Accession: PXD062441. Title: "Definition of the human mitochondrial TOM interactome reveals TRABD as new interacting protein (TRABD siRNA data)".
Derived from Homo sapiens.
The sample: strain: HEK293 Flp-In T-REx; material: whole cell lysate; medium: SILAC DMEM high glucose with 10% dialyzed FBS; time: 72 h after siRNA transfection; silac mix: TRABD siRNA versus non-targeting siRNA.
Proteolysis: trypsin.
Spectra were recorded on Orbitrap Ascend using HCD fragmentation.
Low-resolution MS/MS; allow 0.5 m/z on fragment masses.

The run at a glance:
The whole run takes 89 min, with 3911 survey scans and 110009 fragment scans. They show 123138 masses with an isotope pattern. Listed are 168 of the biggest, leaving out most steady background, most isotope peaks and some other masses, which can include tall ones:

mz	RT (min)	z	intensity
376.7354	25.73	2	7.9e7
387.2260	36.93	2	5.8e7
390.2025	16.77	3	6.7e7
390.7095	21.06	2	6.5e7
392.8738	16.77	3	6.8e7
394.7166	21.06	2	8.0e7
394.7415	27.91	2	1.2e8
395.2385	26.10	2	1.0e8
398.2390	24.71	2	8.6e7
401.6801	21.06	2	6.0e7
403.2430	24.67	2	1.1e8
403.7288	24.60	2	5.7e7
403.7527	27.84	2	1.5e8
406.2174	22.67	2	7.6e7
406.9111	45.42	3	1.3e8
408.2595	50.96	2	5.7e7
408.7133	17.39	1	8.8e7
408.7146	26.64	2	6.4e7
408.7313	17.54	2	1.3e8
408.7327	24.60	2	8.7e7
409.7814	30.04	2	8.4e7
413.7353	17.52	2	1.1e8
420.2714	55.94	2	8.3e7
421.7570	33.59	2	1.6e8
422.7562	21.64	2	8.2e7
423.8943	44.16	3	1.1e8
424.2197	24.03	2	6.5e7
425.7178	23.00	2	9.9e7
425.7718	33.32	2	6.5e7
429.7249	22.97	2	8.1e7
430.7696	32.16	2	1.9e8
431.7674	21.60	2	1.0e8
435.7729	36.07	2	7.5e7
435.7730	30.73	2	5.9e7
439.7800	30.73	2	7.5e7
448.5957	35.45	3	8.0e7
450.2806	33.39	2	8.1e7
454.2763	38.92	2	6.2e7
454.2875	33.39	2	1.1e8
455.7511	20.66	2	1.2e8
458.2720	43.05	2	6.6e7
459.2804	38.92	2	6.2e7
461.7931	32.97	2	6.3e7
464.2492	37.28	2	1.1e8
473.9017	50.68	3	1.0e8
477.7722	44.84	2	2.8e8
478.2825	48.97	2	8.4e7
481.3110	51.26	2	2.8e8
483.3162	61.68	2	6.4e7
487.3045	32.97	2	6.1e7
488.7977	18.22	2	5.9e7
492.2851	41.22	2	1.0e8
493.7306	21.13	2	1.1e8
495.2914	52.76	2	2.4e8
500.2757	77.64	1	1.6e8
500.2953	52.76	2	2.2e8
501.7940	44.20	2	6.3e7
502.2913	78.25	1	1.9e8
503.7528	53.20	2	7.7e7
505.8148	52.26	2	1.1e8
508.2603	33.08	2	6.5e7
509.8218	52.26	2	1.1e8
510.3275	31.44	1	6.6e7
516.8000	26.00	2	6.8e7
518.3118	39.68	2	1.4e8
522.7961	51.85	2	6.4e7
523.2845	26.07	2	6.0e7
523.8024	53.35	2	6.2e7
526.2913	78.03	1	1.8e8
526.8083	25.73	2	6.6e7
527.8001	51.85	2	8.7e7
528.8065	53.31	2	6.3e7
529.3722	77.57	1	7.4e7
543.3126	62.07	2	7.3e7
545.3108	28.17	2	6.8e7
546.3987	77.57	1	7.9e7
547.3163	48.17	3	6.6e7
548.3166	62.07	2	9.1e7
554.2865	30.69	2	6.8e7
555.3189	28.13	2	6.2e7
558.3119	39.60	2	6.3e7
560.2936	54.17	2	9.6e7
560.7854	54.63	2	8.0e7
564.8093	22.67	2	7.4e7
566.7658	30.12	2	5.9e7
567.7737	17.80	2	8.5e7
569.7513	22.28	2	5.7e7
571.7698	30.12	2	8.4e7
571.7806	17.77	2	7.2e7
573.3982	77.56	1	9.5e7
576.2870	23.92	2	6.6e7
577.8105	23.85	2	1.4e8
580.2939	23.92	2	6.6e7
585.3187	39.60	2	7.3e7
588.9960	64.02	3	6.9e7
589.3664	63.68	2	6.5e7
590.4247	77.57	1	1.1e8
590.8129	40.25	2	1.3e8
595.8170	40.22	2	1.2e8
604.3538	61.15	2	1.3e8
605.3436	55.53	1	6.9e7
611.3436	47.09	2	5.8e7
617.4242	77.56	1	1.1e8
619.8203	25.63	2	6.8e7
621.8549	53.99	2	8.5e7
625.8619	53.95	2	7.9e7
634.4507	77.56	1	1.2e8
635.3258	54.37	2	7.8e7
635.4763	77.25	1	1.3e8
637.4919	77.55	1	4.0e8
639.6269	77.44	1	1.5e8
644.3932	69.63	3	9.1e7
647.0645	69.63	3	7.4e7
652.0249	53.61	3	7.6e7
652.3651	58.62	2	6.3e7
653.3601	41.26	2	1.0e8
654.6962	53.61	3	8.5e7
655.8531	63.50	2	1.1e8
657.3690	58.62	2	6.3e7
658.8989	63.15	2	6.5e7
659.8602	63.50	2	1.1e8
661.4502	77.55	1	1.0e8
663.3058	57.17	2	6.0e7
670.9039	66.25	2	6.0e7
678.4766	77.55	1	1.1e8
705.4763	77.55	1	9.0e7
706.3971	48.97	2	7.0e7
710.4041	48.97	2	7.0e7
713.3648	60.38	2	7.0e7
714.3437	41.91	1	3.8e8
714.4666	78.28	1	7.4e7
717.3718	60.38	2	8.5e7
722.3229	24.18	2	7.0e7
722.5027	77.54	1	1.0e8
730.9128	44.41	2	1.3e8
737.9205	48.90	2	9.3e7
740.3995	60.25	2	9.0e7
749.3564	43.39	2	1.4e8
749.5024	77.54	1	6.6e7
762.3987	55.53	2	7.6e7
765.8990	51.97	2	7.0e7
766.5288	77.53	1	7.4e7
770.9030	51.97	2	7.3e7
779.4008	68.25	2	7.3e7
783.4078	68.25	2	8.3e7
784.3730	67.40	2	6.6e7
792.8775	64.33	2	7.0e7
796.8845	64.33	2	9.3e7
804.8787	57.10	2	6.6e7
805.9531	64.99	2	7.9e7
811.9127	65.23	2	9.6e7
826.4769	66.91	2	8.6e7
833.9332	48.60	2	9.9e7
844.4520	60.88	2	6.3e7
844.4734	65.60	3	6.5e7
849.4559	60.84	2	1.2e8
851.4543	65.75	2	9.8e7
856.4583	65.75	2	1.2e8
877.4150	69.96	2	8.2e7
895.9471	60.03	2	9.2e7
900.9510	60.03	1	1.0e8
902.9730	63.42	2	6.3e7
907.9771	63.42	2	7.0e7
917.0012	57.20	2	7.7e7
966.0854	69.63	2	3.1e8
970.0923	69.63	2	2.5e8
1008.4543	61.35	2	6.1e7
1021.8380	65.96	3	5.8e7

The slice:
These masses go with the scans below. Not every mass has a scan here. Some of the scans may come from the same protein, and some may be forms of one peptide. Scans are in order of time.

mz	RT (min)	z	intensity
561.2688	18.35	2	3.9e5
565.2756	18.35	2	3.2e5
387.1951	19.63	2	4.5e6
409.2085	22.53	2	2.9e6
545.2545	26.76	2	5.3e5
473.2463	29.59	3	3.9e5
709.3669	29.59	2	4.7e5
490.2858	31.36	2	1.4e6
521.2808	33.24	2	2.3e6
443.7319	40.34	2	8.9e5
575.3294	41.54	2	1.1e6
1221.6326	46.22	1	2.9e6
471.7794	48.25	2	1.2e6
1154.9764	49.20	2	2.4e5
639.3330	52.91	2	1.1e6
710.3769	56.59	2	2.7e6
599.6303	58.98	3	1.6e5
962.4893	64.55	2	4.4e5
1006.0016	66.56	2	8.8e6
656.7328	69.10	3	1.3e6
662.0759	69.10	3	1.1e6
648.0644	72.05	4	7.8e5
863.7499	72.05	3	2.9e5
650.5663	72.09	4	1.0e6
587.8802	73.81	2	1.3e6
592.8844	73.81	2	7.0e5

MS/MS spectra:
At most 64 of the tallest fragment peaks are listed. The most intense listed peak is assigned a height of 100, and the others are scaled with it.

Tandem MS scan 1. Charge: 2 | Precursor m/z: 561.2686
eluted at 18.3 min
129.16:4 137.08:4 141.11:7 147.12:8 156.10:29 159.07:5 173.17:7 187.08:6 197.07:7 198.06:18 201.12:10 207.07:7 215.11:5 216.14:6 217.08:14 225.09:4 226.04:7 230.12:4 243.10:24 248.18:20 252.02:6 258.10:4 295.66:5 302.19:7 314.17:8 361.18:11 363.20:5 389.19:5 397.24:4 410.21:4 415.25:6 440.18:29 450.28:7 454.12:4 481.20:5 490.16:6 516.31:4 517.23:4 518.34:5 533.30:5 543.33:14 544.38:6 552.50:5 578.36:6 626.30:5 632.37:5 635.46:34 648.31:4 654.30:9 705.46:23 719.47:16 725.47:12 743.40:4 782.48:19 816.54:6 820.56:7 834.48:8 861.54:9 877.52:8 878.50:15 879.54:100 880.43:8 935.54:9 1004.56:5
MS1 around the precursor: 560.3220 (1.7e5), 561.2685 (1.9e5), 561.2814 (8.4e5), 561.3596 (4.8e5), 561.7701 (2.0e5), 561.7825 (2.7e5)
Peak annotations: 147.12 [y1]; 389.19 [y3]; 719.47 [y7]; 820.56 [y8]; 935.54 [y9]; 187.08 [b2]; 302.19 [b3]; 129.16 [y1-H2O]; 159.07 [a2]; 533.30 [a6]; 705.46 [a8]; 543.33 [b6-H2O or y5-H2O]
Potential peptides:
1. ADDTSAATIEK (highly likely, 90%)
Protein: WW domain-binding protein 11 (WBP11, Q9Y2W2)

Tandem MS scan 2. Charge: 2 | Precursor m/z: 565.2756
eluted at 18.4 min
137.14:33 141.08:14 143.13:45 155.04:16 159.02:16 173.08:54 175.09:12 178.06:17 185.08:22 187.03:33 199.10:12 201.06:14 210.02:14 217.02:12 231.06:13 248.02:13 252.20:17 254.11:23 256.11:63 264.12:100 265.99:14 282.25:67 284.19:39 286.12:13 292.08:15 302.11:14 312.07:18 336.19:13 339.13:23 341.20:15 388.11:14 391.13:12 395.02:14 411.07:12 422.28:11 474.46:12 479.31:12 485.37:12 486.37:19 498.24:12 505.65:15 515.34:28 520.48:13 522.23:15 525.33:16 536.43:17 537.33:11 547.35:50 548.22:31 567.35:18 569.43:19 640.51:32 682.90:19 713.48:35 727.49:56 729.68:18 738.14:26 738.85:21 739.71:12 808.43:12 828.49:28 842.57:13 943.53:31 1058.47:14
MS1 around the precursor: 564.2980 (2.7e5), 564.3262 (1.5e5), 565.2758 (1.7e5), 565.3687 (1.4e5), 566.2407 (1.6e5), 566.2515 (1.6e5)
Relative to scan 1, the neutral mass is about 8.01 Da heavier. Shared peaks include scan 1's b2 and b3. Moved by the same mass: scan 1's y1 to 155.04, y7 to 727.49, y8 to 828.49, y9 to 943.53.
Peak annotations: 155.04 [y1]; 284.19 [y2]; 498.24 [y4]; 569.43 [y5]; 640.51 [y6]; 727.49 [y7]; 828.49 [y8]; 943.53 [y9]; 1058.47 [y10]; 187.03 [b2]; 302.11 [b3]; 137.14 [y1-H2O]; 159.02 [a2]
Potential peptides:
1. ADDTSAATIEK[+8.0142] (almost certain, 99%)
Protein: WW domain-binding protein 11 (WBP11, Q9Y2W2)

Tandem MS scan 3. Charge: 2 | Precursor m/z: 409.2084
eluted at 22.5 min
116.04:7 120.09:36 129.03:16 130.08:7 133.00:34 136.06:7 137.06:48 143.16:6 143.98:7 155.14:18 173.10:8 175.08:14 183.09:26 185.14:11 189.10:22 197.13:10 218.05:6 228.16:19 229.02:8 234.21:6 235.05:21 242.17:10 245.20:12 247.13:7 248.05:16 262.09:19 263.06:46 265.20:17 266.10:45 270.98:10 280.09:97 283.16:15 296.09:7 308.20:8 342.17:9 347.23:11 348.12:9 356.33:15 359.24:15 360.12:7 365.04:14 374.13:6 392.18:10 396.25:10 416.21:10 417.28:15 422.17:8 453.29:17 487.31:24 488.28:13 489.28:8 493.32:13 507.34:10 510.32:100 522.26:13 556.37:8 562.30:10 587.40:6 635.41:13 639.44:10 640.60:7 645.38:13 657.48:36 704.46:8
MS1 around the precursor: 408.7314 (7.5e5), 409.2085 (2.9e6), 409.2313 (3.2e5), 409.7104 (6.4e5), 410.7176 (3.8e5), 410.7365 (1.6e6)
Peak annotations: 155.14 [y1]; 283.16 [y2]; 396.25 [y3]; 453.29 [y4]; 510.32 [y5]; 657.48 [y6]; 308.20 [b2]; 365.04 [b3]; 422.17 [b4]; 137.06 [y1-H2O]; 265.20 [y2-H2O]; 493.32 [y5-NH3]; 645.38 [b6-H2O]; 133.00 [a1]; 280.09 [a2]; 120.09 [imm(F)]
Potential peptides:
1. C[+57.0215]FGGLQK[+8.0142] (almost certain, 99%)
Protein: S-formylglutathione hydrolase (ESD, P10768)

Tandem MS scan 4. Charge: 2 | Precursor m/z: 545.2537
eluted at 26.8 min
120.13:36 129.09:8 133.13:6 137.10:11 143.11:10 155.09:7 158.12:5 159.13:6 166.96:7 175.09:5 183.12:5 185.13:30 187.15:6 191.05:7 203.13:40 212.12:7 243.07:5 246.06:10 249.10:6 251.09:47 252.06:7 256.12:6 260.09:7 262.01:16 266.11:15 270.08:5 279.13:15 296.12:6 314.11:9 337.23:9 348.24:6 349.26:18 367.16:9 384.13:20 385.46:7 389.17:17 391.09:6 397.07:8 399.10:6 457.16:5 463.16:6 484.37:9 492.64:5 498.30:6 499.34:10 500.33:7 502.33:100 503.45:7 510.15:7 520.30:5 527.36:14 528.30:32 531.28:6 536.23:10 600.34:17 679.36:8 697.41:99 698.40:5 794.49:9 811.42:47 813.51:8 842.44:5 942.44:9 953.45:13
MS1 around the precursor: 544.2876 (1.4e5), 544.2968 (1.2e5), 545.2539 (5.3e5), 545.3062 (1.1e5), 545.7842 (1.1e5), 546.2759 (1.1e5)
Peak annotations: 185.13 [y1]; 256.12 [y2]; 384.13 [y3]; 499.34 [y4]; 600.34 [y5]; 697.41 [y6]; 349.26 [y6^2+]; 811.42 [y7]; 942.44 [y8]; 279.13 [b2]; 367.16 [y3-NH3]; 679.36 [y6-H2O]; 251.09 [a2]; 536.23 [prec-H2O^2+]; 698.40 [y6 isotope]
Potential peptides:
1. FMNPTDQAR[+10.0083] (almost certain, 99%)
Protein: WW domain-binding protein 11 (WBP11, Q9Y2W2)

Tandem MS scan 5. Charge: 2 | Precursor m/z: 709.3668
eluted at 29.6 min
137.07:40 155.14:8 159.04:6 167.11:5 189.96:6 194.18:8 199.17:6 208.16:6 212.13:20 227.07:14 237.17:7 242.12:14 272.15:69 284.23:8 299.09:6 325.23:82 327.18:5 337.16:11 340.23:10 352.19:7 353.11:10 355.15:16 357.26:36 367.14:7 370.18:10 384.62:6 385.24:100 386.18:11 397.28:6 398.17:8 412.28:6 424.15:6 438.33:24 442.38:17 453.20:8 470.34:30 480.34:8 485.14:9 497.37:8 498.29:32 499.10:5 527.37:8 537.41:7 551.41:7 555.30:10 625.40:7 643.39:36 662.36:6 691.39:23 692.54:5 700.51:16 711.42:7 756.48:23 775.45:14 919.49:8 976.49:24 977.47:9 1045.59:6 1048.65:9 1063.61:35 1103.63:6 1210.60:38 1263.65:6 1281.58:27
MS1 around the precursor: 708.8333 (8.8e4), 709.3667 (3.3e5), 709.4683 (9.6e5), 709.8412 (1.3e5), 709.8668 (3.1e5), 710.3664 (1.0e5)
Peak annotations: 155.14 [y1]; 242.12 [y2]; 370.18 [y3]; 485.14 [y4]; 643.39 [y6]; 756.48 [y7]; 919.49 [y8]; 976.49 [y9]; 1063.61 [y10]; 1210.60 [y11]; 1281.58 [y12]; 208.16 [b2]; 355.15 [b3]; 442.38 [b4]; 662.36 [b6]; 775.45 [b7]; 1048.65 [b10]; 137.07 [y1-H2O]; 352.19 [y3-H2O]; 353.11 [y3-NH3]; 625.40 [y6-H2O]; 1045.59 [y10-H2O]; 189.96 [b2-H2O]; 337.16 [b3-H2O]; 424.15 [b4-H2O]; 327.18 [a3]; 700.51 [prec-H2O^2+]; 977.47 [y9 isotope]
Potential peptides:
1. K[+8.0142]AFSGYLGTDQSK[+8.0142] (almost certain, 99%)
Protein: S-formylglutathione hydrolase (ESD, P10768)

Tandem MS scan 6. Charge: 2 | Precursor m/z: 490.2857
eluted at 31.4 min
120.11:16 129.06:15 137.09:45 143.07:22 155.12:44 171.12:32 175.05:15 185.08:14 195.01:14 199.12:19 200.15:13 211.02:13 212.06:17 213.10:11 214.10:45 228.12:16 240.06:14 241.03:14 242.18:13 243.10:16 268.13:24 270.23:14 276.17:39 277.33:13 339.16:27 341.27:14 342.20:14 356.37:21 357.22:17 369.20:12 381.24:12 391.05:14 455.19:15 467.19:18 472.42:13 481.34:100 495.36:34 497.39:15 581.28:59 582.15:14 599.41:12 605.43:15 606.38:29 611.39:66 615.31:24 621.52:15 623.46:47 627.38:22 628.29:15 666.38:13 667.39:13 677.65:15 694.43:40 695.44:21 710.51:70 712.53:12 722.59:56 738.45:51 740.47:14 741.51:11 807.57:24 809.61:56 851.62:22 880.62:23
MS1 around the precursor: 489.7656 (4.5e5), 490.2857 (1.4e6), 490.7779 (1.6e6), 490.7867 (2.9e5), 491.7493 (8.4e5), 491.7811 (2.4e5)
Peak annotations: 155.12 [y1]; 268.13 [y2]; 381.24 [y3]; 495.36 [y4]; 623.46 [y5]; 722.59 [y6]; 851.62 [y7]; 599.41 [b5]; 712.53 [b6]; 137.09 [y1-H2O]; 606.38 [y5-NH3]; 240.06 [b2-H2O]; 339.16 [b3-H2O]; 467.19 [b4-H2O]; 581.28 [b5-H2O]; 694.43 [b6-H2O]; 807.57 [b7-H2O]; 481.34 [prec-H2O^2+]; 582.15 [b5-H2O isotope]; 695.44 [b6-H2O isotope]
Potential peptides:
1. QEVQNLIK[+8.0142] (almost certain, 99%)
Protein: Dihydropyrimidinase-related protein 3 (DPYSL3, Q14195)

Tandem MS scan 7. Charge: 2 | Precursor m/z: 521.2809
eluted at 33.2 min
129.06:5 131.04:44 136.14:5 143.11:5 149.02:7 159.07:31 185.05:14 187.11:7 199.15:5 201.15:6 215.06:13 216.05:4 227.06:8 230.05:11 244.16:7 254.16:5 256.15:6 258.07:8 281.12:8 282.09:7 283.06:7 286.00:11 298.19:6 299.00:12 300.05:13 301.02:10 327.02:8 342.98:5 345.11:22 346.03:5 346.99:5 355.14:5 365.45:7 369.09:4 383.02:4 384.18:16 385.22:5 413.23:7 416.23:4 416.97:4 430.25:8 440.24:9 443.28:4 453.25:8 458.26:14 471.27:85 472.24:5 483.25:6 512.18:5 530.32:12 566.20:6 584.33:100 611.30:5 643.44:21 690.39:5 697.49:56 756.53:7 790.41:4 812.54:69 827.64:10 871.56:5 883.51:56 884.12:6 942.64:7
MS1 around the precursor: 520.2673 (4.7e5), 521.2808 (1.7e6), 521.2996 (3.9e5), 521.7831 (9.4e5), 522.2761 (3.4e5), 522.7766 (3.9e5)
Peak annotations: 185.05 [y1]; 256.15 [y2]; 384.18 [y3]; 471.27 [y4]; 584.33 [y5]; 697.49 [y6]; 812.54 [y7]; 883.51 [y8]; 159.07 [b2]; 230.05 [b3]; 345.11 [b4]; 458.26 [b5]; 453.25 [y4-H2O]; 327.02 [b4-H2O]; 440.24 [b5-H2O]; 131.04 [a2]; 430.25 [a5]; 385.22 [y3 isotope]; 472.24 [y4 isotope]
Potential peptides:
1. SAADLISQAR[+10.0083] (almost certain, 99%)
Protein: Dihydropyrimidinase-related protein 3 (DPYSL3, Q14195)

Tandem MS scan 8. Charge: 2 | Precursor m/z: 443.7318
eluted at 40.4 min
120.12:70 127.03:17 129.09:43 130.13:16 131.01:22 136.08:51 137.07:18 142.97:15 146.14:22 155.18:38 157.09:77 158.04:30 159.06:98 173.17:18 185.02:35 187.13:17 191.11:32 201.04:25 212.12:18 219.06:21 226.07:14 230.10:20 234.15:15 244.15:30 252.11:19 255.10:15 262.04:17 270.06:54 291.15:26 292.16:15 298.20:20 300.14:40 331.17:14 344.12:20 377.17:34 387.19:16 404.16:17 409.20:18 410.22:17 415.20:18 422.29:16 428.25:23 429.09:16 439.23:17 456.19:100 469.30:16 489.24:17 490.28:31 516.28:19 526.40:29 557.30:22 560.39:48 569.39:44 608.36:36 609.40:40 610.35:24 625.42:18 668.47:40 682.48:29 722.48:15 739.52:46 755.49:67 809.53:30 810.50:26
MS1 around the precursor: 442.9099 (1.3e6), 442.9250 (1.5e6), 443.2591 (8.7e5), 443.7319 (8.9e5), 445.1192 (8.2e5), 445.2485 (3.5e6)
Peak annotations: 155.18 [y1]; 456.19 [y3]; 569.39 [y4]; 668.47 [y5]; 755.49 [y6]; 219.06 [b2]; 439.23 [y3-NH3]; 201.04 [b2-H2O]; 300.14 [b3-H2O]; 191.11 [a2]; 159.06 [imm(W)]
Potential peptides:
1. MSVIWDK[+8.0142] (almost certain, 99%)
Protein: Dihydropyrimidinase-related protein 3 (DPYSL3, Q14195) (or a close relative)

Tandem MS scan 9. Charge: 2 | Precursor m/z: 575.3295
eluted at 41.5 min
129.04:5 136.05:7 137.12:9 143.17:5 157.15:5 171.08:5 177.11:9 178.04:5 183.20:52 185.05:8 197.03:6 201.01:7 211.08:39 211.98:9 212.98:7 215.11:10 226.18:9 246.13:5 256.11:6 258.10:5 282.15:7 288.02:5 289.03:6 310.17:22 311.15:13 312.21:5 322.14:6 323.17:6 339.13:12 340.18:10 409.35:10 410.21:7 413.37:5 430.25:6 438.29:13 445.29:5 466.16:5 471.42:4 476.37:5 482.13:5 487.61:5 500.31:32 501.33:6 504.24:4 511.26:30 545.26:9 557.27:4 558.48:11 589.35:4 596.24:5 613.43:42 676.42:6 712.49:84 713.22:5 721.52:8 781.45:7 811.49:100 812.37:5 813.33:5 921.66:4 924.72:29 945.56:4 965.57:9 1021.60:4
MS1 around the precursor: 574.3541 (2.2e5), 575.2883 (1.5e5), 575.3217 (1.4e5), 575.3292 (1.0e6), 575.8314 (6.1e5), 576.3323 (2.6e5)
Peak annotations: 500.31 [y4]; 613.43 [y5]; 712.49 [y6]; 811.49 [y7]; 924.72 [y8]; 1021.60 [y9]; 511.26 [y9^2+]; 129.04 [b2]; 226.18 [b3]; 339.13 [b4]; 438.29 [b5]; 137.12 [y1-H2O]; 323.17 [y3-NH3]; 596.24 [y5-NH3]; 921.66 [b9-NH3]; 501.33 [y4 isotope]; 812.37 [y7 isotope]
Potential peptides:
1. GAPLVVIC[+57.0215]QGK[+8.0142] (almost certain, 99%)
Protein: Dihydropyrimidinase-related protein 3 (DPYSL3, Q14195)

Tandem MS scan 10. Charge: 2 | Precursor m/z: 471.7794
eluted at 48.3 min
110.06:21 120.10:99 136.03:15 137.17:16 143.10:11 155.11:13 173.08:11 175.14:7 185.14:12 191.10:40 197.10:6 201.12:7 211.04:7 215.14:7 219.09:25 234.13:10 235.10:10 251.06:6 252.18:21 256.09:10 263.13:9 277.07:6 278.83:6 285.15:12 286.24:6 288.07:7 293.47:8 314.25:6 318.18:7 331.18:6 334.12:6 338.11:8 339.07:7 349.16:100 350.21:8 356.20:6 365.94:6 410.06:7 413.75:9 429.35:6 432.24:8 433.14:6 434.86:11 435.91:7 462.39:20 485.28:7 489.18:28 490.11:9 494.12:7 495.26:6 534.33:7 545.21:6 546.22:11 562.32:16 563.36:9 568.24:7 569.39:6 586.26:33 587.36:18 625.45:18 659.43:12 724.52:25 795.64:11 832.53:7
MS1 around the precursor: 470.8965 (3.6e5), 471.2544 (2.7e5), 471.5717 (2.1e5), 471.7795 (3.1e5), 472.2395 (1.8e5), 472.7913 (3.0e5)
Peak annotations: 155.11 [y1]; 252.18 [y2]; 349.16 [y3]; 462.39 [y4]; 625.45 [y5]; 724.52 [y6]; 795.64 [y7]; 219.09 [b2]; 318.18 [b3]; 137.17 [y1-H2O]; 234.13 [y2-H2O]; 331.18 [y3-H2O]; 201.12 [b2-H2O]; 191.10 [a2]; 136.03 [imm(Y)]; 350.21 [y3 isotope]
Potential peptides:
1. FAVYLPPK[+8.0142] (almost certain, 99%)
Protein: S-formylglutathione hydrolase (ESD, P10768)

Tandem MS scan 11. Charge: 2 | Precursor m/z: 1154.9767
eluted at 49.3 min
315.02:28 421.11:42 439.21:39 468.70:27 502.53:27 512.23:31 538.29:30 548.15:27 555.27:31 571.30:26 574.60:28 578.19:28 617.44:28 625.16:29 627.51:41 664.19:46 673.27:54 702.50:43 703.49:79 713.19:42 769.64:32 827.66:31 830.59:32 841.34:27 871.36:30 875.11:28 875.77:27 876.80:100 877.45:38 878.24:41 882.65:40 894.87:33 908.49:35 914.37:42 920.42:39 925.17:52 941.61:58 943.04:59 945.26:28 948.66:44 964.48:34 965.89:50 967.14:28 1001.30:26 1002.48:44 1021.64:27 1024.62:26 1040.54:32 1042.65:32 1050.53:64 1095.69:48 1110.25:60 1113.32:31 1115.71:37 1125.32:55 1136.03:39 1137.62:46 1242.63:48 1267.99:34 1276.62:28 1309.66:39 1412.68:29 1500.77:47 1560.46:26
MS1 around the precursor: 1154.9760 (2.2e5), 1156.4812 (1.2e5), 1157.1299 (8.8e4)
Peak annotations: 555.27 [y5]; 908.49 [y8]; 1021.64 [y9]; 1560.46 [y13]; 1125.32 [b8]; 502.53 [y9-H2O^2+]
Potential peptides:
1. FYC[+57.0215]DYC[+57.0215]DTYLTHDSPSVR[+10.0083] (about even, 50%)
2. another sequence or form (about even, 50%)
Protein: U1 small nuclear ribonucleoprotein C (SNRPC, P09234), if the peptide is right

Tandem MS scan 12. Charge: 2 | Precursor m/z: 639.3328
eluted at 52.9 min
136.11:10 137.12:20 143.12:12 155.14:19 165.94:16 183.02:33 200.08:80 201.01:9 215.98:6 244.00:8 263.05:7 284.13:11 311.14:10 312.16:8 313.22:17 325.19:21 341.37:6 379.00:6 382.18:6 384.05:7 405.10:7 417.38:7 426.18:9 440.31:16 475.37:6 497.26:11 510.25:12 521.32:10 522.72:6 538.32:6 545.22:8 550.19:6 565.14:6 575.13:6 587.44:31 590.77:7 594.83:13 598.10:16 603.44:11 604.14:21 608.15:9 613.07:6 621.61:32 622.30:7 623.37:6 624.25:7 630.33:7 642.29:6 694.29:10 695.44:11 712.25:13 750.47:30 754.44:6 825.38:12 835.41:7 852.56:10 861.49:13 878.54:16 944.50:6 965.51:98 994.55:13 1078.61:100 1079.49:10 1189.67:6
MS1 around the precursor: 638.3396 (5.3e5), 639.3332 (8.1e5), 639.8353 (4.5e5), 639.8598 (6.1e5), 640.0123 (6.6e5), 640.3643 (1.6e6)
Peak annotations: 155.14 [y1]; 325.19 [y3]; 440.31 [y4]; 587.44 [y5]; 750.47 [y6]; 878.54 [y7]; 965.51 [y8]; 1078.61 [y9]; 604.14 [y10^2+]; 200.08 [b2]; 313.22 [b3]; 137.12 [y1-H2O]; 861.49 [y7-NH3]; 1189.67 [y10-NH3]; 594.83 [y10-H2O^2+]; 183.02 [b2-NH3]; 382.18 [b4-H2O]; 510.25 [b5-H2O]; 630.33 [prec-H2O^2+]; 136.11 [imm(Y)]; 1079.49 [y9 isotope]
Potential peptides:
1. AQLSQYFDAVK[+8.0142] (almost certain, 99%)
Protein: WW domain-binding protein 11 (WBP11, Q9Y2W2)

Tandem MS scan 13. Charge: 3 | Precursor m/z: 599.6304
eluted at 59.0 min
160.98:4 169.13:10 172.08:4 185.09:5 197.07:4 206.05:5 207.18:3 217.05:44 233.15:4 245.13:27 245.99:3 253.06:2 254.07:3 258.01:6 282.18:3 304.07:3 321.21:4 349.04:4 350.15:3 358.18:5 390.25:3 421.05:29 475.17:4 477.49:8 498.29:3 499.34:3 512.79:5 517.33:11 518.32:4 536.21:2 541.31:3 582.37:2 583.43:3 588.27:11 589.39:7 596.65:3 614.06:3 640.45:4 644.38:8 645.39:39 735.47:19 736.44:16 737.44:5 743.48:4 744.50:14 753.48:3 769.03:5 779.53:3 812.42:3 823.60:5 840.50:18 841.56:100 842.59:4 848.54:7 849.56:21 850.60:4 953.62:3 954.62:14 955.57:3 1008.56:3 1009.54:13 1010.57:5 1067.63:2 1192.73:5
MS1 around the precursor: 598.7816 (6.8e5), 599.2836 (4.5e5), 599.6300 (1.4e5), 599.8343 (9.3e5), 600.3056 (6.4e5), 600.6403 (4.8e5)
Peak annotations: 185.09 [y1]; 321.21 [y2]; 583.43 [y4]; 1192.73 [y9]; 640.45 [y10^2+]; 769.03 [y12^2+]; 358.18 [b3]; 849.56 [b7]; 517.33 [b9-H2O^2+]; 233.15 [a2]; 850.60 [b7 isotope]
Potential peptides:
1. FIPC[+57.0215]SPFSDYVYK[+8.0142]R[+10.0083] (about even, 55%)
2. another sequence or form (about even, 45%)
Protein: Dihydropyrimidinase-related protein 3 (DPYSL3, Q14195), if the peptide is right

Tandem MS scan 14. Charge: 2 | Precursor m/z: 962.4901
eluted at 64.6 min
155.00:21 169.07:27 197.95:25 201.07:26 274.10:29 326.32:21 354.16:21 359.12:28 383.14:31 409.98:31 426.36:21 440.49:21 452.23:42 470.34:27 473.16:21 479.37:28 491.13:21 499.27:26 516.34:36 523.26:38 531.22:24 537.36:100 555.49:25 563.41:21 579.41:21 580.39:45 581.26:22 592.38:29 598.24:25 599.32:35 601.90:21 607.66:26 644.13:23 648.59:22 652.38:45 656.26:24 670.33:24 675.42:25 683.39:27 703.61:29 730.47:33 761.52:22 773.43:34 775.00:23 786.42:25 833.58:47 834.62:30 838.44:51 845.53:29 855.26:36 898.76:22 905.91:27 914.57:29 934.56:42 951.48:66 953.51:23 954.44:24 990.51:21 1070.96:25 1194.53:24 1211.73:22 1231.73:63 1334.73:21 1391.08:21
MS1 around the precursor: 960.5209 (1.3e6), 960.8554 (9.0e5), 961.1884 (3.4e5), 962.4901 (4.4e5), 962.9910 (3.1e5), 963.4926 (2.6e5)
Peak annotations: 155.00 [y1]; 440.49 [y4]; 537.36 [y5]; 652.38 [y6]; 838.44 [y7]; 951.48 [y8]; 683.39 [y12^2+]; 905.91 [y17^2+]; 201.07 [b2]; 761.52 [b8]; 426.36 [b5-H2O]; 531.22 [a6]; 953.51 [prec-H2O^2+]
Potential peptides:
1. ISVGSDSDLVIWDPDAVK[+8.0142] (almost certain, 99%)
Protein: Dihydropyrimidinase-related protein 3 (DPYSL3, Q14195)

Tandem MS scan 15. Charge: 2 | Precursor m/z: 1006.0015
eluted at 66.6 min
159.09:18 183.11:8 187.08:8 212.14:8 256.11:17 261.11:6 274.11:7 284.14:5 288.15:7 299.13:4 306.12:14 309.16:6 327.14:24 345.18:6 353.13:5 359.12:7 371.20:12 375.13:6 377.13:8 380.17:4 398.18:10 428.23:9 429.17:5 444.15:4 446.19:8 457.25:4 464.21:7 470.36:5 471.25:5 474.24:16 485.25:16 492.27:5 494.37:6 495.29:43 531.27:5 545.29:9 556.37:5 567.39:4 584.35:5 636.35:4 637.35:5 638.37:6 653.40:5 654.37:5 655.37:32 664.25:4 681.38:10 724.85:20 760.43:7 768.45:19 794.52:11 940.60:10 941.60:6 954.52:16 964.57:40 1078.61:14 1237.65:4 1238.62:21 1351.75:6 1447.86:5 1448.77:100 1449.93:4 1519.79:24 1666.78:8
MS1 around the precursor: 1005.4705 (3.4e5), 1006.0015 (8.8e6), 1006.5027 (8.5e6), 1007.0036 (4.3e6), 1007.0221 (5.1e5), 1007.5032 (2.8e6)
Peak annotations: 212.14 [y2]; 398.18 [y3]; 495.29 [y4]; 655.37 [y5]; 768.45 [y6]; 964.57 [y8]; 1078.61 [y9]; 1238.62 [y10]; 1351.75 [y11]; 1448.77 [y12]; 724.85 [y12^2+]; 1519.79 [y13]; 760.43 [y13^2+]; 1666.78 [y14]; 187.08 [b2]; 274.11 [b3]; 345.18 [b4]; 492.27 [b5]; 380.17 [y3-H2O]; 637.35 [y5-H2O]; 638.37 [y5-NH3]; 256.11 [b3-H2O]; 327.14 [b4-H2O]; 474.24 [b5-H2O]; 545.29 [b6-H2O]; 464.21 [a5]; 159.09 [imm(W)]; 1449.93 [y12 isotope]
Potential peptides:
1. SVSAFAPIC[+57.0215]NPVLC[+57.0215]PWGK[+8.0142] (almost certain, 99%)
Protein: S-formylglutathione hydrolase (ESD, P10768)

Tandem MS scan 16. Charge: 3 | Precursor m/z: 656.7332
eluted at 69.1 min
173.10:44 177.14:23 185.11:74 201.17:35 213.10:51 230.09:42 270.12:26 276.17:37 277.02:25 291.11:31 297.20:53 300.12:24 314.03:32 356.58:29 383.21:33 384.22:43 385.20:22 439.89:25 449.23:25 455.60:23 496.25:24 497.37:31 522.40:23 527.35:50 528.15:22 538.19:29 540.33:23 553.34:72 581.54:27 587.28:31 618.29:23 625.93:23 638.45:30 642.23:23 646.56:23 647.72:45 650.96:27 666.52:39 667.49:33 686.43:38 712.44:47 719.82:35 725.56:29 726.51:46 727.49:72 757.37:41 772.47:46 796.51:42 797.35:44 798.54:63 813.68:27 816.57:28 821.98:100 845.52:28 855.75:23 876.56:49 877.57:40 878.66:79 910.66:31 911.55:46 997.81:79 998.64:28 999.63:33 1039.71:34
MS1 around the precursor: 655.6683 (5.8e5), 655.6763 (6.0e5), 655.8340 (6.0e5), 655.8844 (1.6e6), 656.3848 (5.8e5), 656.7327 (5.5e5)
Peak annotations: 527.35 [y5]; 712.44 [y7]; 1039.71 [y10]; 772.47 [y15^2+]; 821.98 [y16^2+]; 878.66 [y17^2+]; 213.10 [b2]; 553.34 [b6]; 911.55 [b18^2+]; 300.12 [y3-NH3]; 185.11 [a2]
Potential peptides:
1. VLLVGADNFTLLGKPLLGK (almost certain, 99%)
Protein: Large ribosomal subunit protein bL21m (MRPL21, Q7Z2W9)

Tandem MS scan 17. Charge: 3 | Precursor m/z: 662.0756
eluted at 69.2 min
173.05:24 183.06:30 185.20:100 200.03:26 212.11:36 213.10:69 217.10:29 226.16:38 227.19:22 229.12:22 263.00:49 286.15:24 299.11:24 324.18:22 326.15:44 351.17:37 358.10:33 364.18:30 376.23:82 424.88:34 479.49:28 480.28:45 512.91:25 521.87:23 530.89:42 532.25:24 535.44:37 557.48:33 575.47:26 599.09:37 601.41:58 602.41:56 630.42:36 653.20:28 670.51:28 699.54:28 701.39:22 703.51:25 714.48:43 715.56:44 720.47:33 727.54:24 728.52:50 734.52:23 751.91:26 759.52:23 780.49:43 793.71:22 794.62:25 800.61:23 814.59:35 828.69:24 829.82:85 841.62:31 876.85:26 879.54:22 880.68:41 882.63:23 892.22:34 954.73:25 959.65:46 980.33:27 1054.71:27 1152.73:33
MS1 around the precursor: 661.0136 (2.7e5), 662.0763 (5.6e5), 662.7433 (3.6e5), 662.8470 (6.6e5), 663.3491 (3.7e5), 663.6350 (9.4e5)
Relative to scan 16, the neutral mass is about 16.03 Da heavier. Recurring here: that scan's b2. Moved by the same mass, divided by the ion's charge: scan 16's y7 to 728.52, y15^2+ to 780.49, y16^2+ to 829.82.
Peak annotations: 212.11 [y2]; 535.44 [y5]; 728.52 [y7]; 841.62 [y8]; 954.73 [y9]; 751.91 [y14^2+]; 780.49 [y15^2+]; 829.82 [y16^2+]; 213.10 [b2]; 326.15 [b3]; 185.20 [a2]
Potential peptides:
1. VLLVGADNFTLLGK[+8.0142]PLLGK[+8.0142] (almost certain, 99%)
Protein: Large ribosomal subunit protein bL21m (MRPL21, Q7Z2W9)

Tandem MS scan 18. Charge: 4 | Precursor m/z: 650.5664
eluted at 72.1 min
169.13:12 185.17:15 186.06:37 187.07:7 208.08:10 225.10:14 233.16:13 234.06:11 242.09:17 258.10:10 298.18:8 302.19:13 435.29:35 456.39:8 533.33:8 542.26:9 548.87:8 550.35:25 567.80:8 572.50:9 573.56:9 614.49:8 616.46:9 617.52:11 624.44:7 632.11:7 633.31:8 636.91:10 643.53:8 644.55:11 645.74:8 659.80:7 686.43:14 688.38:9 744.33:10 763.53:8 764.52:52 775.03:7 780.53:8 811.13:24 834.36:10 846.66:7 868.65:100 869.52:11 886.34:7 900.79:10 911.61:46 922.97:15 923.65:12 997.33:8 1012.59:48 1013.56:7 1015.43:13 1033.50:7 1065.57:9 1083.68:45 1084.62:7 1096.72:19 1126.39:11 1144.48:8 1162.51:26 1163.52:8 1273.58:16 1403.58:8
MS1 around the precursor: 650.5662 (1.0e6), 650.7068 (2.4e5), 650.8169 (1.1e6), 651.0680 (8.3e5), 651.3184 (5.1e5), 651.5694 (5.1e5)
Peak annotations: 185.17 [y1]; 298.18 [y2]; 435.29 [y3]; 550.35 [y4]; 764.52 [y6]; 911.61 [y7]; 456.39 [y7^2+]; 1012.59 [y8]; 1083.68 [y9]; 542.26 [y9^2+]; 632.11 [y15^3+]; 242.09 [b2]; 186.06 [b3^2+]; 1403.58 [b11]; 533.33 [y4-NH3]; 633.31 [y5-H2O]; 225.10 [b2-NH3]; 688.38 [b6-H2O]; 1065.57 [y9-H2O or a9]; 1013.56 [y8 isotope]; 1084.62 [y9 isotope]
Potential peptides:
1. LQEGYDHSYYFIATFITDHIR[+10.0083] (almost certain, 99%)
Protein: S-formylglutathione hydrolase (ESD, P10768)

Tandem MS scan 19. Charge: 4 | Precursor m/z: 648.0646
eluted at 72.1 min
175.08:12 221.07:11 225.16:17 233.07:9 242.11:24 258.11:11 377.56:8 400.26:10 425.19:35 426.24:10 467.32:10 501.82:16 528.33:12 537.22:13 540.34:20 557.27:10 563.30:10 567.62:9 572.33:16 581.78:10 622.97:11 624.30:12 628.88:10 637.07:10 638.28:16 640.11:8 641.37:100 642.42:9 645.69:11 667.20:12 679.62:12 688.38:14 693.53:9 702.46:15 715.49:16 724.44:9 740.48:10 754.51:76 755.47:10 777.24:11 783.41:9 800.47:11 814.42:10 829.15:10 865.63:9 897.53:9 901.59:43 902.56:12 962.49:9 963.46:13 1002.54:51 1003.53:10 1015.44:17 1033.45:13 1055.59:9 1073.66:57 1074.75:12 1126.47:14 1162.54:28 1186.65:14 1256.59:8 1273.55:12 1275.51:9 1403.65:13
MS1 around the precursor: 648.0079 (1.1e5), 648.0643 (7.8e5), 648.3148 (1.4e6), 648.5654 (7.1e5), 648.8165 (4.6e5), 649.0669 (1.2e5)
Compared with scan 18, the neutral mass is about 10.01 Da lighter. Recurring here: scan 18's b2 and b11. Shifted by that mass: scan 18's y1 to 175.08, y3 to 425.19, y4 to 540.34, y6 to 754.51, y7 to 901.59.
Peak annotations: 175.08 [y1]; 425.19 [y3]; 540.34 [y4]; 641.37 [y5]; 754.51 [y6]; 901.59 [y7]; 1002.54 [y8]; 501.82 [y8^2+]; 1073.66 [y9]; 1186.65 [y10]; 242.11 [b2]; 1256.59 [b10]; 1403.65 [b11]; 702.46 [b11^2+]; 624.30 [y5-NH3]; 1055.59 [y9-H2O]; 225.16 [b2-NH3]; 688.38 [b6-H2O]; 693.53 [b11-H2O^2+]; 400.26 [a4]; 563.30 [a5]; 628.88 [b10^2+ or y15^3+]; 667.20 [y16^3+ or y11^2+]; 426.24 [y3 isotope]; 642.42 [y5 isotope]; 755.47 [y6 isotope]; 902.56 [y7 isotope]; 1003.53 [y8 isotope]; 1074.75 [y9 isotope]
Potential peptides:
1. LQEGYDHSYYFIATFITDHIR (almost certain, 99%)
Protein: S-formylglutathione hydrolase (ESD, P10768)

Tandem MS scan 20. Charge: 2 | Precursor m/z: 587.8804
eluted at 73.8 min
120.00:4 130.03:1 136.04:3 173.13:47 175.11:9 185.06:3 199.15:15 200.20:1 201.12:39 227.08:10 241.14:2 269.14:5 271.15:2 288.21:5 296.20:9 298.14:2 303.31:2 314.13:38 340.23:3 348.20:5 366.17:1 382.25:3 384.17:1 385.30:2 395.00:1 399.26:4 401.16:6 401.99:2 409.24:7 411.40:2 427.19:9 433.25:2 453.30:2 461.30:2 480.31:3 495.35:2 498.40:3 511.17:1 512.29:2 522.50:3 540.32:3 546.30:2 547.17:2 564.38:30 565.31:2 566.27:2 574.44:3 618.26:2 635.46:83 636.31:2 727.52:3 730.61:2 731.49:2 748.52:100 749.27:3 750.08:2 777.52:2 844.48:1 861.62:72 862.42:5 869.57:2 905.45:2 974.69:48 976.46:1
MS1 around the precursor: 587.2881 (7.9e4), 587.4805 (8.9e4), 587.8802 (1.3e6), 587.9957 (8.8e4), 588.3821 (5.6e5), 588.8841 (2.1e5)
Peak annotations: 175.11 [y1]; 288.21 [y2]; 401.16 [y3]; 564.38 [y4]; 635.46 [y5]; 748.52 [y6]; 861.62 [y7]; 974.69 [y8]; 201.12 [b2]; 314.13 [b3]; 427.19 [b4]; 540.32 [b5]; 271.15 [y2-NH3]; 546.30 [y4-H2O]; 731.49 [y6-NH3]; 296.20 [b3-H2O]; 409.24 [b4-H2O]; 522.50 [b5-H2O]; 869.57 [b8-H2O]; 173.13 [a2]; 399.26 [a4]; 136.04 [imm(Y)]; 401.99 [y3 isotope]; 565.31 [y4 isotope]; 636.31 [y5 isotope]; 862.42 [y7 isotope]
Potential peptides:
1. SLLLLAYLIR (almost certain, 99%)
Protein: Clathrin interactor 1 (CLINT1, Q14677)

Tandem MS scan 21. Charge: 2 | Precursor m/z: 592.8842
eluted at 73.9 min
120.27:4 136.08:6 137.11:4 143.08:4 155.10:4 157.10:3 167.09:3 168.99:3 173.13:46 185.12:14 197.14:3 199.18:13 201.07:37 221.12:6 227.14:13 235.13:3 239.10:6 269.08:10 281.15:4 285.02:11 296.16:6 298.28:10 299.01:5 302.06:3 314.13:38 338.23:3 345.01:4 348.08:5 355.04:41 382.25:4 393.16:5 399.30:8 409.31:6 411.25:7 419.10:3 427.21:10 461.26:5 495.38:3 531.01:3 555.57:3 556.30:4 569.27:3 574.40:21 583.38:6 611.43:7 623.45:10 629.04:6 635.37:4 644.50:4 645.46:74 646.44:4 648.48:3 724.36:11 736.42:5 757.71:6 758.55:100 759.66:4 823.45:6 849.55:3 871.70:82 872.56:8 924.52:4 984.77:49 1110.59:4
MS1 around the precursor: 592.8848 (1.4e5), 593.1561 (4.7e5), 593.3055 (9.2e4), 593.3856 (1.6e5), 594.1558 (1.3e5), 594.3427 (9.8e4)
Relative to scan 20, the neutral mass is about 10.01 Da heavier. The peaks in common include that scan's b2, b3 and b4. Moved by the same mass: that scan's y1 to 185.12, y2 to 298.28, y3 to 411.25, y4 to 574.40, y5 to 645.46.
Peak annotations: 185.12 [y1]; 298.28 [y2]; 411.25 [y3]; 574.40 [y4]; 645.46 [y5]; 758.55 [y6]; 871.70 [y7]; 984.77 [y8]; 201.07 [b2]; 314.13 [b3]; 427.21 [b4]; 611.43 [b6]; 167.09 [y1-H2O]; 281.15 [y2-NH3]; 556.30 [y4-H2O]; 296.16 [b3-H2O]; 409.31 [b4-H2O]; 173.13 [a2]; 399.30 [a4]; 136.08 [imm(Y)]; 646.44 [y5 isotope]; 759.66 [y6 isotope]; 872.56 [y7 isotope]
Potential peptides:
1. SLLLLAYLIR[+10.0083] (almost certain, 99%)
Protein: Clathrin interactor 1 (CLINT1, Q14677)

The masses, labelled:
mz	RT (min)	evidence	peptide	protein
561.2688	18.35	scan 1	ADDTSAATIEK	WBP11
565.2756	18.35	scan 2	ADDTSAATIEK[+8.0142]	WBP11
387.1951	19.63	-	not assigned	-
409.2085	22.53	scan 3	C[+57.0215]FGGLQK[+8.0142]	ESD
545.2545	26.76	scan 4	FMNPTDQAR[+10.0083]	WBP11
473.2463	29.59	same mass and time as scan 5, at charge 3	K[+8.0142]AFSGYLGTDQSK[+8.0142]	ESD
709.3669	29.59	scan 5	K[+8.0142]AFSGYLGTDQSK[+8.0142]	ESD
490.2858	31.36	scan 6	QEVQNLIK[+8.0142]	DPYSL3
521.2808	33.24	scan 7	SAADLISQAR[+10.0083]	DPYSL3
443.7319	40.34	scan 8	MSVIWDK[+8.0142]	DPYSL3 (or a close relative)
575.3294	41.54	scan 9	GAPLVVIC[+57.0215]QGK[+8.0142]	DPYSL3
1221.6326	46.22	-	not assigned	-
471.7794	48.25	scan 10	FAVYLPPK[+8.0142]	ESD
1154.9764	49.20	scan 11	FYC[+57.0215]DYC[+57.0215]DTYLTHDSPSVR[+10.0083] (uncertain)	SNRPC, if the peptide is right
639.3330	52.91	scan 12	AQLSQYFDAVK[+8.0142]	WBP11
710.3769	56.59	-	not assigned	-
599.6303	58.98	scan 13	FIPC[+57.0215]SPFSDYVYK[+8.0142]R[+10.0083] (uncertain)	DPYSL3, if the peptide is right
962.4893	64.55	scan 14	ISVGSDSDLVIWDPDAVK[+8.0142]	DPYSL3
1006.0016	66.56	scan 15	SVSAFAPIC[+57.0215]NPVLC[+57.0215]PWGK[+8.0142]	ESD
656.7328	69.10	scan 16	VLLVGADNFTLLGKPLLGK	MRPL21
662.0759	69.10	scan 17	VLLVGADNFTLLGK[+8.0142]PLLGK[+8.0142]	MRPL21
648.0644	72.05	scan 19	LQEGYDHSYYFIATFITDHIR	ESD
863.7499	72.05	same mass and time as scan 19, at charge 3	LQEGYDHSYYFIATFITDHIR	ESD
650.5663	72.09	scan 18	LQEGYDHSYYFIATFITDHIR[+10.0083]	ESD
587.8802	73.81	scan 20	SLLLLAYLIR	CLINT1
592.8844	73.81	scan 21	SLLLLAYLIR[+10.0083]	CLINT1

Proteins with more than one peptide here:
- Scans 1, 2, 4 and 12: 3 peptides of WW domain-binding protein 11 (WBP11, Q9Y2W2). These scans cover residues 14-22, 119-129 and 546-556 of its 641 residues.
- Scans 3, 5, 10, 15, 18 and 19: 5 peptides of S-formylglutathione hydrolase (ESD, P10768). These scans cover residues 11-17, 32-39, 168-198 and 254-274 of its 282 residues.
- Scans 6, 7, 8, 9 and 14: 5 peptides of Dihydropyrimidinase-related protein 3 (DPYSL3, Q14195). These scans cover residues 150-157, 259-268, 362-368, 401-418 and 441-451 of its 570 residues. 1 of the peptides could also come from a close relative. Scan 13 may belong here too.